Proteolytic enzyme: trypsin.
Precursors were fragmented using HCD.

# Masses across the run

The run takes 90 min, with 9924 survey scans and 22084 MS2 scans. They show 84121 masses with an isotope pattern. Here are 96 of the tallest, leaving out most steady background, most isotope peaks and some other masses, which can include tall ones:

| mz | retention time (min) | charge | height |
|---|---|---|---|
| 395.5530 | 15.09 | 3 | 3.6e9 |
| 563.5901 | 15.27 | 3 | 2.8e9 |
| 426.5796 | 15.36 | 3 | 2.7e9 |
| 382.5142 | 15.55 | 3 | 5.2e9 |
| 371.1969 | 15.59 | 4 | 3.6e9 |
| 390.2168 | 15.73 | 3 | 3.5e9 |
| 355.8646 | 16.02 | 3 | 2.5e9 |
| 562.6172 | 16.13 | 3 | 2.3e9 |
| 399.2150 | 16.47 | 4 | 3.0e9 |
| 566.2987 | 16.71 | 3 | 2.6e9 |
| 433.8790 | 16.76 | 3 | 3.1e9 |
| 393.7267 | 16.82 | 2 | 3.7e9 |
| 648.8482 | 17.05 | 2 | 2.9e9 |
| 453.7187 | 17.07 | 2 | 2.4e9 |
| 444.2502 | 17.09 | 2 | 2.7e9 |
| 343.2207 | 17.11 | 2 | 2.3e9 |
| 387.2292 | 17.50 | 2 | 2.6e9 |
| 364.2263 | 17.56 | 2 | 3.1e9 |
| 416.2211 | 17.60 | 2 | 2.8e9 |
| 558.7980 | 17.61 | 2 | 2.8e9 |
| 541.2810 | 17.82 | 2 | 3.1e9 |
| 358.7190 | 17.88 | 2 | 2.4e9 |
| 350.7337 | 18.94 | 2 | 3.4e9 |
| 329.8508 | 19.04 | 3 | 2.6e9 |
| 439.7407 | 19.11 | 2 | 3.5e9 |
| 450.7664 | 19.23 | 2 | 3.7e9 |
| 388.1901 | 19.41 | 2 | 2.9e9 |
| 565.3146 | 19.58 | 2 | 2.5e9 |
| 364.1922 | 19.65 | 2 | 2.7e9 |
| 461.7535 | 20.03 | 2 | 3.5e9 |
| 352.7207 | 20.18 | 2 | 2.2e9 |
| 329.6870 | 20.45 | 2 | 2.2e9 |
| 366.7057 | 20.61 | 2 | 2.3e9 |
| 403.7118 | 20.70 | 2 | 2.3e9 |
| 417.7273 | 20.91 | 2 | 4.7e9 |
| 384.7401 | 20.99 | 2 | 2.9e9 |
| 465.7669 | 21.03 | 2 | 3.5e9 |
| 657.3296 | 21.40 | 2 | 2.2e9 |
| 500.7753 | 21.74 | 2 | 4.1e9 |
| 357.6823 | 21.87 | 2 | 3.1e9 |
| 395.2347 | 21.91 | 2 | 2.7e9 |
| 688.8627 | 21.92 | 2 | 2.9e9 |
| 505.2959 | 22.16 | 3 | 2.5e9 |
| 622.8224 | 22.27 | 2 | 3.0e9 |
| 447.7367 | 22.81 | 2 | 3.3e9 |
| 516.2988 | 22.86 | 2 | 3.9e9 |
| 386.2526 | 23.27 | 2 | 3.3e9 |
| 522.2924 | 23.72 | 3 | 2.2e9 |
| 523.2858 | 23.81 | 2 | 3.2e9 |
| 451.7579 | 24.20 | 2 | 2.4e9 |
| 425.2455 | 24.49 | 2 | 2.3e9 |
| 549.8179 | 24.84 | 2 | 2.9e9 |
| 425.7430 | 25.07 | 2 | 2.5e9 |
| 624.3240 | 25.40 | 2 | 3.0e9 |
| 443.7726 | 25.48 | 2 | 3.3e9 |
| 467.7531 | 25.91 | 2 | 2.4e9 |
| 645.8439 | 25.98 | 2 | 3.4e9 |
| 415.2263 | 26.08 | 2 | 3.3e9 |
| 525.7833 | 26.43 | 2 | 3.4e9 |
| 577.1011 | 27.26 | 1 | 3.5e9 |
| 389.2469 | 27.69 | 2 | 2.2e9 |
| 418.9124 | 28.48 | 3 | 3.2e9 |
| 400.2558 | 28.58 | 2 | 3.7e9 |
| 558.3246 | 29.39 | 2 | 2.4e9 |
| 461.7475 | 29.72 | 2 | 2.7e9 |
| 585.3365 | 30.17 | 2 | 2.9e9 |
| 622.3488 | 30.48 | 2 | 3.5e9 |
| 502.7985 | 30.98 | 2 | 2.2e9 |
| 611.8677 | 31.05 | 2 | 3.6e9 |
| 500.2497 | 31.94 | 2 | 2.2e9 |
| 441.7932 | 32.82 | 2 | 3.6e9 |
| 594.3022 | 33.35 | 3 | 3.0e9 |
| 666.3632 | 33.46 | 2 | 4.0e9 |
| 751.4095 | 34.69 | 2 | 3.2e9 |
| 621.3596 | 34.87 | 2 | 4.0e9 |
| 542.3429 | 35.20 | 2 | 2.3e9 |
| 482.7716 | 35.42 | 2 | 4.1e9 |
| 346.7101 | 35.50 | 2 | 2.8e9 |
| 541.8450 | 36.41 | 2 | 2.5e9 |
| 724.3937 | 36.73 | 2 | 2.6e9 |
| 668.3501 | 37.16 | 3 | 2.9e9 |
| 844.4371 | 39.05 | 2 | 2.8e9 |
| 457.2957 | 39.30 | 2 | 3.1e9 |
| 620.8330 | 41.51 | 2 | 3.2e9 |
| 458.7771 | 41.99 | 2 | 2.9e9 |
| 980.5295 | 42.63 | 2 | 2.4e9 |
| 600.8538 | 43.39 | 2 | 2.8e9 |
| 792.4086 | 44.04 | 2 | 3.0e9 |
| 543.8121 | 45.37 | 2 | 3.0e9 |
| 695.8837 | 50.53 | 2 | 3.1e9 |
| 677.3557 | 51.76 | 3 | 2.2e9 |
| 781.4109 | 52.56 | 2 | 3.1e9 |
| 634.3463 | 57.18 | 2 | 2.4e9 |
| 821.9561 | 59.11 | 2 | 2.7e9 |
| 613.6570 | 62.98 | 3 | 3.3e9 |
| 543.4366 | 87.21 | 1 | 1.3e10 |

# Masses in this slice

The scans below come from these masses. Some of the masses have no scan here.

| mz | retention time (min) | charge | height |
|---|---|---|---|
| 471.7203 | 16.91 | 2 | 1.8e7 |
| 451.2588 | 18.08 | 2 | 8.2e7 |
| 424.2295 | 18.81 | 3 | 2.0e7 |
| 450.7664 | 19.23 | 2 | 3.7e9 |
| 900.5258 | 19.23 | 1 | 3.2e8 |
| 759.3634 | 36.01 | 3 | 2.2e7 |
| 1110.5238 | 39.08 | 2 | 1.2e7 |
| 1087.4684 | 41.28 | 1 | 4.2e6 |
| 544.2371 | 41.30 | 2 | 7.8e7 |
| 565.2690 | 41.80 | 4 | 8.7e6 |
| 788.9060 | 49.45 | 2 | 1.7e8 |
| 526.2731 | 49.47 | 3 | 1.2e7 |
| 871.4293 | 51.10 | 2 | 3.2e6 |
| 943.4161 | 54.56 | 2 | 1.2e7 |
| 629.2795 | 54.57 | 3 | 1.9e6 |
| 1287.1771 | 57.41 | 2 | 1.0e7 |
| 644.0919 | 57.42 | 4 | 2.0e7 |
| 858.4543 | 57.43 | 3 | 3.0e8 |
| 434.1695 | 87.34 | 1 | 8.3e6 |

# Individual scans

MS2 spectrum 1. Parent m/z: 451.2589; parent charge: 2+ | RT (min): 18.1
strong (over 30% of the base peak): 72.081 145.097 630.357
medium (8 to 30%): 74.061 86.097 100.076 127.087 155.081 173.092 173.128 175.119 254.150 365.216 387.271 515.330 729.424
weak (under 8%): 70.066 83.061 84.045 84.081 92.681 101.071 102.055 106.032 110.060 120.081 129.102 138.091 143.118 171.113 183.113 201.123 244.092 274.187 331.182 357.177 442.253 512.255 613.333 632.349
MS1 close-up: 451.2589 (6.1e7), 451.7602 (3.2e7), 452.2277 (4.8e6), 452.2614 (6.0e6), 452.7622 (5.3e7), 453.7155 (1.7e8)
Top candidate: ATVN(+0.98)QLVR
Certainty: very strong
Marked peaks: 175.119 y1+ +R, 274.187 y2+ +V, 387.271 y3+ +L, 515.330 y4+ +Q, 630.357 y5+ +N(+0.98), 729.424 y6+ +V, 365.216 y6++, 173.092 b2+ +AT, 613.333 y5-NH3+, 155.081 b2-H2O+, 254.150 b3-H2O+, 145.097 a2+, 442.253 precursor-H2O++, 173.128 int(TV-CO), 183.113 int(TV-H2O), 201.123 int(TV), 244.092 int(N(+0.98)Q), 357.177 int(N(+0.98)QL), 72.081 imm(V), 74.061 imm(T), 84.045 imm(Q-NH3), 86.097 imm(L/I), 101.071 imm(Q)

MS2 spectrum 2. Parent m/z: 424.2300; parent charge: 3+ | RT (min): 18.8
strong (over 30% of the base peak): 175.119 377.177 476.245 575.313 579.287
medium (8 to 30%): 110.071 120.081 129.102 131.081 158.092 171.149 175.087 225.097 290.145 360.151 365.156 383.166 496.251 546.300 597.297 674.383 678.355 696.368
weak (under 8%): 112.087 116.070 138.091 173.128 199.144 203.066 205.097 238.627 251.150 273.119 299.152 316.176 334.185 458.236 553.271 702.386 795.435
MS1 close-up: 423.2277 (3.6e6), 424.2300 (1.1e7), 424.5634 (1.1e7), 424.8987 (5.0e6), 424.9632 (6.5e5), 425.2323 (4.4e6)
Top candidate: (+57.02)-TSHITVVVSDR
Certainty: weak
Alternatives: TSH(+57.02)ITVVVSDR (very weak)
Marked peaks for the first candidate: 175.119 y1+ +R, 290.145 y2+ +D, 377.177 y3+ +S, 476.245 y4+ +V, 238.627 y4++, 575.313 y5+ +V, 674.383 y6+ +V, 383.166 b3+ +(+57.02)-TSH, 496.251 b4+ +I, 597.297 b5+ +T, 299.152 b5++, 696.368 b6+ +V, 795.435 b7+ +V, 158.092 y1-NH3+, 273.119 y2-NH3+, 360.151 y3-NH3+, 458.236 y4-H2O+, 365.156 b3-H2O+, 579.287 b5-H2O+, 678.355 b6-H2O+, 131.081 a1+, 171.149 int(VV-CO), 199.144 int(VV), 203.066 int(SD), 225.097 int(SH), 251.150 int(HI), 110.071 imm(H), 112.087 imm(R-NH3)

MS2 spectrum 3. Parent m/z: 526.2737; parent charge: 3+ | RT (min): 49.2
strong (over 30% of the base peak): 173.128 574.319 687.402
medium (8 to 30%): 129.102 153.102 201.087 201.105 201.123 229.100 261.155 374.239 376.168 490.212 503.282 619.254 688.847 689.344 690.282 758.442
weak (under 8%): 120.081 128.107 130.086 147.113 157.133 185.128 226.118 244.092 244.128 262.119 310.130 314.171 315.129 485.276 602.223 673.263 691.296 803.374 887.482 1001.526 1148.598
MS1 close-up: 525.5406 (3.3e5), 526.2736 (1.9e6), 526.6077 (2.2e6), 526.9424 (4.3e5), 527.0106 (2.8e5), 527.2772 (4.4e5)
Top candidate: TVPMFNEALAELNK
Certainty: very strong
Marked peaks: 147.113 y1+ +K, 261.155 y2+ +N, 374.239 y3+ +L, 503.282 y4+ +E, 574.319 y5+ +A, 687.402 y6+ +L, 758.442 y7+ +A, 887.482 y8+ +E, 1001.526 y9+ +N, 1148.598 y10+ +F, 688.847 y12++ +PM, 201.123 b2+ +TV, 129.102 y1-H2O+, 130.086 y1-NH3+, 244.128 y2-NH3+, 485.276 y4-H2O+, 173.128 a2+, 157.133 int(AL-CO), 185.128 int(AL), 201.087 int(EA), 201.105 int(PM-CO), 229.100 int(PM), 244.092 int(NE), 262.119 int(FN), 314.171 int(EAL), 315.129 int(NEA), 376.168 int(PMF), 490.212 int(PMFN), 619.254 int(PMFNE), 120.081 imm(F), 689.344 y12++ isotope

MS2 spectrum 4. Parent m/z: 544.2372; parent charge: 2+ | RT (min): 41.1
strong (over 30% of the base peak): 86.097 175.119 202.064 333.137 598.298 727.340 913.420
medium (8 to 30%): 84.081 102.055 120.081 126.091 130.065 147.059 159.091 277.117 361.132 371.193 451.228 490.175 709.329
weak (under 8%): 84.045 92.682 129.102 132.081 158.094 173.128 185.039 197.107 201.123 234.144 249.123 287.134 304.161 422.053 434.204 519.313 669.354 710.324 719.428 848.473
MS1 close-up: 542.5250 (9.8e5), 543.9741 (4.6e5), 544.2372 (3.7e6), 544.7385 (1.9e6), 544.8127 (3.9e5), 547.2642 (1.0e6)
Top candidate: (+43.01)-MWEFFER
Certainty: strong
Marked peaks: 175.119 y1+ +R, 304.161 y2+ +E, 451.228 y3+ +F, 598.298 y4+ +F, 727.340 y5+ +E, 913.420 y6+ +W, 361.132 b2+ +(+43.01)-MW, 490.175 b3+ +E, 158.094 y1-NH3+, 287.134 y2-NH3+, 434.204 y3-NH3+, 709.329 y5-H2O+, 147.059 a1+, 333.137 a2+, 249.123 int(EF-CO), 277.117 int(EF), 84.045 imm(E-H2O), 102.055 imm(E), 120.081 imm(F), 159.091 imm(W)

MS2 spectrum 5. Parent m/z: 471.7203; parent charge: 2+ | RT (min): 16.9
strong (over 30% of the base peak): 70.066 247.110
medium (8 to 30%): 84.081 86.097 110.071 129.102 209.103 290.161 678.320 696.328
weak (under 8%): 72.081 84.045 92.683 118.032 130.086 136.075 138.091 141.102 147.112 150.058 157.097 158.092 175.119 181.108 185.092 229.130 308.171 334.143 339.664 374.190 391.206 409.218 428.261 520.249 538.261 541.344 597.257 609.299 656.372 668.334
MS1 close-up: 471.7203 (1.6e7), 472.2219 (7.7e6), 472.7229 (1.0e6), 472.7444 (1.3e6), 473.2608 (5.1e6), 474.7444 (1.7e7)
Top candidate: HAVTEASPM
Certainty: very strong
Marked peaks: 150.058 y1+ +M, 247.110 y2+ +P, 334.143 y3+ +S, 209.103 b2+ +HA, 308.171 b3+ +V, 409.218 b4+ +T, 538.261 b5+ +E, 609.299 b6+ +A, 696.328 b7+ +S, 290.161 b3-H2O+, 391.206 b4-H2O+, 520.249 b5-H2O+, 678.320 b7-H2O+, 339.664 b7-H2O++, 181.108 a2+, 668.334 a7+, 157.097 int(SP-CO), 185.092 int(SP), 70.066 imm(P), 72.081 imm(V), 84.045 imm(E-H2O), 110.071 imm(H)

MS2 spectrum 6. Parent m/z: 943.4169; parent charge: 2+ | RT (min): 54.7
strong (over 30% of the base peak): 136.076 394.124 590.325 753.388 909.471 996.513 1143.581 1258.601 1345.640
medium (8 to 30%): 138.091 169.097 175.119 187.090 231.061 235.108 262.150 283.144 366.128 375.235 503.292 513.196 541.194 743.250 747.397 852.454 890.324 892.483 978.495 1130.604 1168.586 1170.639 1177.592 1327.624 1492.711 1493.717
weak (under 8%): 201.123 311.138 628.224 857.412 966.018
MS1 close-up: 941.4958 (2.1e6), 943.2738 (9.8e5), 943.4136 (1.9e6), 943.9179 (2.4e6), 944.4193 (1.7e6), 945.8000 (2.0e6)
Top candidate: N(+0.98)DYFSDFSGVYSQISR
Certainty: very strong
Marked peaks: 175.119 y1+ +R, 262.150 y2+ +S, 375.235 y3+ +I, 503.292 y4+ +Q, 590.325 y5+ +S, 753.388 y6+ +Y, 852.454 y7+ +V, 909.471 y8+ +G, 996.513 y9+ +S, 1143.581 y10+ +F, 1258.601 y11+ +D, 1345.640 y12+ +S, 1492.711 y13+ +F, 231.061 b2+ +N(+0.98)D, 394.124 b3+ +Y, 541.194 b4+ +F, 628.224 b5+ +S, 743.250 b6+ +D, 890.324 b7+ +F, 978.495 y9-H2O+, 1327.624 y12-H2O+, 366.128 a3+, 513.196 a4+, 201.123 int(IS), 235.108 int(FS), 283.144 int(YF-CO), 311.138 int(YF), 136.076 imm(Y), 1493.717 y13+ isotope

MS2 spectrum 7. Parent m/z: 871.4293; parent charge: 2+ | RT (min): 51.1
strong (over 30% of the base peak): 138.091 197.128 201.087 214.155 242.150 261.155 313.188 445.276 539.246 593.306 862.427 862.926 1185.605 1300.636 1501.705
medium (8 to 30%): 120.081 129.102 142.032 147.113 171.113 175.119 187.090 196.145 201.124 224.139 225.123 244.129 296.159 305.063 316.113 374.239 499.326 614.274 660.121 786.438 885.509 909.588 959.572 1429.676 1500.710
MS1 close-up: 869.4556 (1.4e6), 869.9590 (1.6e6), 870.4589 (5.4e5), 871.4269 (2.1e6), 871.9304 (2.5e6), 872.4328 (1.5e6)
Top candidate: QLAEDPFNN(-17.03)WVALNK
Certainty: very weak
Alternatives: QLAEDPFN(-17.03)NWVALNK (very weak)
Marked peaks for the first candidate: 147.113 y1+ +K, 261.155 y2+ +N, 374.239 y3+ +L, 445.276 y4+ +A, 1185.605 y10+, 593.306 y10++, 1300.636 y11+ +D, 1429.676 y12+ +E, 1500.710 y13+ +A, 242.150 b2+ +QL, 313.188 b3+ +A, 129.102 y1-H2O+, 244.129 y2-NH3+, 224.139 b2-H2O+, 225.123 b2-NH3+, 296.159 b3-NH3+, 539.246 b5-H2O+, 214.155 a2+, 862.427 precursor-H2O++, 862.926 precursor-NH3++, 171.113 int(VA), 201.087 int(AE), 316.113 int(AED), 120.081 imm(F), 1501.705 y13+ isotope

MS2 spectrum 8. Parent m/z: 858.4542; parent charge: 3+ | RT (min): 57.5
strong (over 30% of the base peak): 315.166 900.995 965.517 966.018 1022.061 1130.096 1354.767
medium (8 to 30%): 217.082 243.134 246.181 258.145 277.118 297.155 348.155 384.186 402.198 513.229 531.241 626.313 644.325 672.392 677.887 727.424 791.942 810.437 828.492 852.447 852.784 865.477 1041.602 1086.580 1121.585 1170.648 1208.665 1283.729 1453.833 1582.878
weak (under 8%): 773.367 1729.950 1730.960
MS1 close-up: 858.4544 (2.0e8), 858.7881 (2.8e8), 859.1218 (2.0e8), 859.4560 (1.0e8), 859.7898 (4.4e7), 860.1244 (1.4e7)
Top candidate: SGK(+42.01)SELEAFEVALENVRPTVEVK
Certainty: strong
Marked peaks: 246.181 y2+ +VK, 672.392 y6+, 828.492 y7+ +R, 1041.602 y9+ +NV, 1170.648 y10+ +E, 1283.729 y11+ +L, 1354.767 y12+ +A, 677.887 y12++, 1453.833 y13+ +V, 727.424 y13++, 1582.878 y14+ +E, 791.942 y14++, 1729.950 y15+ +F, 865.477 y15++, 900.995 y16++ +A, 965.517 y17++ +E, 1022.061 y18++ +L, 1086.580 y19++ +E, 1130.096 y20++ +S, 810.437 y21+++ +K(+42.01), 315.166 b3+ +SGK(+42.01), 402.198 b4+ +S, 531.241 b5+ +E, 644.325 b6+ +L, 773.367 b7+ +E, 1121.585 y20-NH3++, 297.155 b3-H2O+, 384.186 b4-H2O+, 513.229 b5-H2O+, 626.313 b6-H2O+, 852.447 precursor-H2O+++, 852.784 precursor-NH3+++, 217.082 int(SE), 243.134 int(EL), 258.145 int(K(+42.01)S), 277.118 int(FE), 348.155 int(EAF), 966.018 y17++ isotope, 1730.960 y15+ isotope

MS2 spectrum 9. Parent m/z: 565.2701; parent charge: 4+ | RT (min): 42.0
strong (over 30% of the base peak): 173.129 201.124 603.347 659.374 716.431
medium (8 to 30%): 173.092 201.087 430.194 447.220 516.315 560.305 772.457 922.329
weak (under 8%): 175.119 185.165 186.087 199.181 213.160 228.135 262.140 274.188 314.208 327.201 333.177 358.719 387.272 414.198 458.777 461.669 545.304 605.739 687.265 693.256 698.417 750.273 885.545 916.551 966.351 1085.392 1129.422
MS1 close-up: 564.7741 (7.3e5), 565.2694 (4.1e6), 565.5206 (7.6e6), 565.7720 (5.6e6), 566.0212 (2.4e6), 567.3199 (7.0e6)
Top candidate: AEYTPHVDTGDYIIVLNADK plus an aluminium ion in place of three protons (+23.958 Da), site not determined
Certainty: weak
Marked peaks: 262.140 y2+ +DK, 333.177 y3+ +A, 447.220 y4+ +N, 560.305 y5+ +L, 659.374 y6+ +V, 772.457 y7+ +I, 885.545 y8+ +I, 201.087 b2+ +AE, 605.739 b11++, 687.265 b12++ +Y, 430.194 y4-NH3+, 173.092 a2+, 327.201 int(VLN), 414.198 int(LNAD)

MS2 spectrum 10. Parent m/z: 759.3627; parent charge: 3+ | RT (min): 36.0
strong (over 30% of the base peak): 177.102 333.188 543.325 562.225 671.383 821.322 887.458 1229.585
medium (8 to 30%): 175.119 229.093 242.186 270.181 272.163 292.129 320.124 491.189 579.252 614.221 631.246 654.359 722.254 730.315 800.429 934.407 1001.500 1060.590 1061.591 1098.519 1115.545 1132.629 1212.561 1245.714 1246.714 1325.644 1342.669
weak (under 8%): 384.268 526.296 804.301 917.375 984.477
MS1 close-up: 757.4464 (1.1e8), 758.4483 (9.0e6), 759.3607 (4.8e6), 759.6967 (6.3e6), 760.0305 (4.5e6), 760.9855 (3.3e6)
Top candidate: (+57.02)-FDGNAC(+57.02)VILNNNSEQPIGTR
Certainty: very weak
Alternatives: (+57.02)-FDGNAC(+57.02)VLLNNNSEQPIGTR (very weak)
Marked peaks for the first candidate: 175.119 y1+ +R, 333.188 y3+ +GT, 543.325 y5+ +PI, 272.163 y5++, 671.383 y6+ +Q, 800.429 y7+ +E, 887.458 y8+ +S, 1001.500 y9+ +N, 1115.545 y10+ +N, 1229.585 y11+ +N, 1342.669 y12+ +L, 320.124 b2+ +(+57.02)-FD, 491.189 b4+ +GN, 562.225 b5+ +A, 722.254 b6+ +C(+57.02), 821.322 b7+ +V, 934.407 b8+ +I, 526.296 y5-NH3+, 654.359 y6-NH3+, 984.477 y9-NH3+, 1098.519 y10-NH3+, 1212.561 y11-NH3+, 1325.644 y12-NH3+, 804.301 b7-NH3+, 917.375 b8-NH3+, 177.102 a1+, 292.129 a2+, 229.093 int(NN)

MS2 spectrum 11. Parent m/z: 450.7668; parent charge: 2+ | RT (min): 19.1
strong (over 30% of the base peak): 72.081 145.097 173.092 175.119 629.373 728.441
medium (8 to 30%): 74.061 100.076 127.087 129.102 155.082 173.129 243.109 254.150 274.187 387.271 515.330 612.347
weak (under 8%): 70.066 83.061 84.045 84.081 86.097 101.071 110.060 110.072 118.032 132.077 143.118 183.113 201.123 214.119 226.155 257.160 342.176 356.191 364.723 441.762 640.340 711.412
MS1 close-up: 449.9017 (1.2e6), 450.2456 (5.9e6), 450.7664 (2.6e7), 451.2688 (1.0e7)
Relative to scan 1, the neutral mass is about 0.98 Da lighter. The peaks in common include scan 1's b2+, y1+, y2+, y3+ and y4+. Moved by the same mass, divided by the ion's charge: scan 1's y5+ to 629.373, y6+ to 728.441, y6++ to 364.723.
Top candidate: ATVNQLVR
Certainty: very strong
Marked peaks: 175.119 y1+ +R, 274.187 y2+ +V, 387.271 y3+ +L, 515.330 y4+ +Q, 629.373 y5+ +N, 728.441 y6+ +V, 364.723 y6++, 173.092 b2+ +AT, 257.160 y2-NH3+, 612.347 y5-NH3+, 711.412 y6-NH3+, 155.082 b2-H2O+, 254.150 b3-H2O+, 145.097 a2+, 441.762 precursor-H2O++, 173.129 int(TV-CO), 183.113 int(TV-H2O), 201.123 int(TV), 214.119 int(VN), 243.109 int(NQ), 342.176 int(VNQ), 356.191 int(NQL), 72.081 imm(V), 74.061 imm(T), 84.045 imm(Q-NH3), 86.097 imm(L/I), 101.071 imm(Q)

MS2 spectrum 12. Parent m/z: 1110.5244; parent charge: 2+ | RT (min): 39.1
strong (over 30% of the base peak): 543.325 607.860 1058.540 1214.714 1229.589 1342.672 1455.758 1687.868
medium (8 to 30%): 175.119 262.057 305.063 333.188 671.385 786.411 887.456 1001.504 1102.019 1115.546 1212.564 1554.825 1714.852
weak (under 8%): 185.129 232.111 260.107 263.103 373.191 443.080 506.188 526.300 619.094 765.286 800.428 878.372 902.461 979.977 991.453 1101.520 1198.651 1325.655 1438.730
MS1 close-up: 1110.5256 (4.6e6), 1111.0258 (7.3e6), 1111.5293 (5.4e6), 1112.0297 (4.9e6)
Top candidate: FDGN(+0.98)AC(+57.02)VILNNNSEQPIGTR
Certainty: weak
Alternatives: FDGN(+0.98)AC(+57.02)VLLNNNSEQPIGTR (weak)
Marked peaks for the first candidate: 175.119 y1+ +R, 333.188 y3+ +GT, 543.325 y5+ +PI, 671.385 y6+ +Q, 800.428 y7+ +E, 887.456 y8+ +S, 1001.504 y9+ +N, 1115.546 y10+ +N, 1229.589 y11+ +N, 1342.672 y12+ +L, 1455.758 y13+ +I, 1554.825 y14+ +V, 1714.852 y15+ +C(+57.02), 263.103 b2+ +FD, 506.188 b5+ +GN(+0.98)A, 765.286 b7+ +C(+57.02)V, 878.372 b8+ +I, 991.453 b9+ +L, 526.300 y5-NH3+, 1212.564 y11-NH3+, 1325.655 y12-NH3+, 1438.730 y13-NH3+, 1101.520 precursor-H2O++, 232.111 int(C(+57.02)V-CO), 260.107 int(C(+57.02)V), 373.191 int(C(+57.02)VI), 1102.019 precursor-H2O++ isotope

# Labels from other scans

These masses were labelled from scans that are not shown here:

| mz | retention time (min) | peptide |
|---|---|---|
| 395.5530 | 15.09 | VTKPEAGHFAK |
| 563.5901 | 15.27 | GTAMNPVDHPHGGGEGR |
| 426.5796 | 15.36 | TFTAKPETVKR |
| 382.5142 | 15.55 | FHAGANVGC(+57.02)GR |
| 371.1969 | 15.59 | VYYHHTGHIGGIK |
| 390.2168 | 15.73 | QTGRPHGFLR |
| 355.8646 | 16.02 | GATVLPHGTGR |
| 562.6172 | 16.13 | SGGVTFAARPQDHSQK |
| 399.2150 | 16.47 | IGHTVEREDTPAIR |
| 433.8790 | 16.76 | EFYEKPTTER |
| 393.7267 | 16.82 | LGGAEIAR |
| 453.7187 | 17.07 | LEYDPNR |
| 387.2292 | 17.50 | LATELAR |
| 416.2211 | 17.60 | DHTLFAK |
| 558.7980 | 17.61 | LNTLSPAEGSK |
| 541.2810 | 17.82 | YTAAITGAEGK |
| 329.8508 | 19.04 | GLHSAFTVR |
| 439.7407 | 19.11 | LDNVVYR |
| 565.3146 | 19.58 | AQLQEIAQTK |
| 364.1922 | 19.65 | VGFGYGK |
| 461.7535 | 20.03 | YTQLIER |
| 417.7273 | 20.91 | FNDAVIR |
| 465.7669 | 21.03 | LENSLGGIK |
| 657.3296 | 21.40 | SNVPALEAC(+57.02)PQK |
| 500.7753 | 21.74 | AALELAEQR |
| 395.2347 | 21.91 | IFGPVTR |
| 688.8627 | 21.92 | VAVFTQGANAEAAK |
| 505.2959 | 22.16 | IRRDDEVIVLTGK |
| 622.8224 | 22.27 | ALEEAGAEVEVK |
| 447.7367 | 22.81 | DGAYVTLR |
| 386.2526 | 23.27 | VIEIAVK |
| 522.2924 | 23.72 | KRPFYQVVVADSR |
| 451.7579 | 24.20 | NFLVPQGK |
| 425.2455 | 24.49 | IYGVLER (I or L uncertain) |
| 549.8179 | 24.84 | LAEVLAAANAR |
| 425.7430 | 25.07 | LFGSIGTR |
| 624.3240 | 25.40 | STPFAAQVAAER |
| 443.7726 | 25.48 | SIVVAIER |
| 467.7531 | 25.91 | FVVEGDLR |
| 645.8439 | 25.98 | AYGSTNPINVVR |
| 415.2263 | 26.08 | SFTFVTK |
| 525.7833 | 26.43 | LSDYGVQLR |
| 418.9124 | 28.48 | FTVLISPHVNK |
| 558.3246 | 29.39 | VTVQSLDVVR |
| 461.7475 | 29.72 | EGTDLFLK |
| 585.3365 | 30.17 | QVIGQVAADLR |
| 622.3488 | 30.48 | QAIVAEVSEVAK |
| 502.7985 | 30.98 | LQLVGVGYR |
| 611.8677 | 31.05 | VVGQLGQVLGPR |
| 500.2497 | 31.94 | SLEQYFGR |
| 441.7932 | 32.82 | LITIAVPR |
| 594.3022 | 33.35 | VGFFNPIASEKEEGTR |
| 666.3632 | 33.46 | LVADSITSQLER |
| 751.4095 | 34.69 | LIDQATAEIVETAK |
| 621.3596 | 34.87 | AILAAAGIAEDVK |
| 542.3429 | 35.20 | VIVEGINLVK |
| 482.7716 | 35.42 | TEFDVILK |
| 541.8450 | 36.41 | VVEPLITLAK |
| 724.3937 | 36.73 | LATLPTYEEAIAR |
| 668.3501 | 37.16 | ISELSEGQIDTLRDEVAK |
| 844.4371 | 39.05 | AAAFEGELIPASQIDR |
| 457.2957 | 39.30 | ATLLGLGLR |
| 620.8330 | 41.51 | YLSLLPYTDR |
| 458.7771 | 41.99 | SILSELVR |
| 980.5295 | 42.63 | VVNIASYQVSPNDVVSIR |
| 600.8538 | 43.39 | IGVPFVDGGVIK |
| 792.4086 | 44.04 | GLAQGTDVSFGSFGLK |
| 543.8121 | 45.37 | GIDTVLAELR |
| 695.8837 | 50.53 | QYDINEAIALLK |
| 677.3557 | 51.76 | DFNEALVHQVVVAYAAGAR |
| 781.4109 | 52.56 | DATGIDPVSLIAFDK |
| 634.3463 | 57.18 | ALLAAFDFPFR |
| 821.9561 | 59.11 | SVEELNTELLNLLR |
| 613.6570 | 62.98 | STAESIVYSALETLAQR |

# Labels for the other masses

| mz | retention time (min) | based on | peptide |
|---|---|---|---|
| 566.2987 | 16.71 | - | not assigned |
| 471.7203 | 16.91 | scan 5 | HAVTEASPM |
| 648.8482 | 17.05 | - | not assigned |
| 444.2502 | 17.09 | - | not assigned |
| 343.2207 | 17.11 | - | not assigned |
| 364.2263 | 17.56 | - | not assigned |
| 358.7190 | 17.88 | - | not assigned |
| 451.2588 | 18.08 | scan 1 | ATVN(+0.98)QLVR |
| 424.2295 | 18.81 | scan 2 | (+57.02)-TSHITVVVSDR (uncertain) |
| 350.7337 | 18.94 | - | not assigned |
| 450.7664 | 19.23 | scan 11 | ATVNQLVR |
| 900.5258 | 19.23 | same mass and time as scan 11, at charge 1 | ATVNQLVR |
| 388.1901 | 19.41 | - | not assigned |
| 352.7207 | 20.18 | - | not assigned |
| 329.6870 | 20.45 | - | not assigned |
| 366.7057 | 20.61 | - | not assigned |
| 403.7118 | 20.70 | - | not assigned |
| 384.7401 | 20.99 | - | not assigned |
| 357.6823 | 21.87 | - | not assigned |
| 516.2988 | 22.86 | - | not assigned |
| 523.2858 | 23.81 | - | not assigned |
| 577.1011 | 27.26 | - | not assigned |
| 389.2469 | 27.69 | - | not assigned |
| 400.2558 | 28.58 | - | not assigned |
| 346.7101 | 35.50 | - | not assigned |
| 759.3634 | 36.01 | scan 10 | (+57.02)-FDGNAC(+57.02)VILNNNSEQPIGTR (only a guess) |
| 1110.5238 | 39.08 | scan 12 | FDGN(+0.98)AC(+57.02)VILNNNSEQPIGTR (I or L uncertain) |
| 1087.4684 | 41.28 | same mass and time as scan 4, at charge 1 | (+43.01)-MWEFFER |
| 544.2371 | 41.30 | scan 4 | (+43.01)-MWEFFER |
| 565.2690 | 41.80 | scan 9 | AEYTPHVDTGDYIIVLNADK + an aluminium ion in place of three protons (+23.958 Da) (site open) (only a guess) |
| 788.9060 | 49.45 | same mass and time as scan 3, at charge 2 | TVPMFNEALAELNK |
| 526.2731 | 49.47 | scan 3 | TVPMFNEALAELNK |
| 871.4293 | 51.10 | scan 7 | QLAEDPFNN(-17.03)WVALNK (only a guess) |
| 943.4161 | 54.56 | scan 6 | N(+0.98)DYFSDFSGVYSQISR |
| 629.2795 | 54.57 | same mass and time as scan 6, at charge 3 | N(+0.98)DYFSDFSGVYSQISR |
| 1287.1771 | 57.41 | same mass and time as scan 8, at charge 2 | SGK(+42.01)SELEAFEVALENVRPTVEVK |
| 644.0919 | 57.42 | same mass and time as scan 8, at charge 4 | SGK(+42.01)SELEAFEVALENVRPTVEVK |
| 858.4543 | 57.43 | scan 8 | SGK(+42.01)SELEAFEVALENVRPTVEVK |
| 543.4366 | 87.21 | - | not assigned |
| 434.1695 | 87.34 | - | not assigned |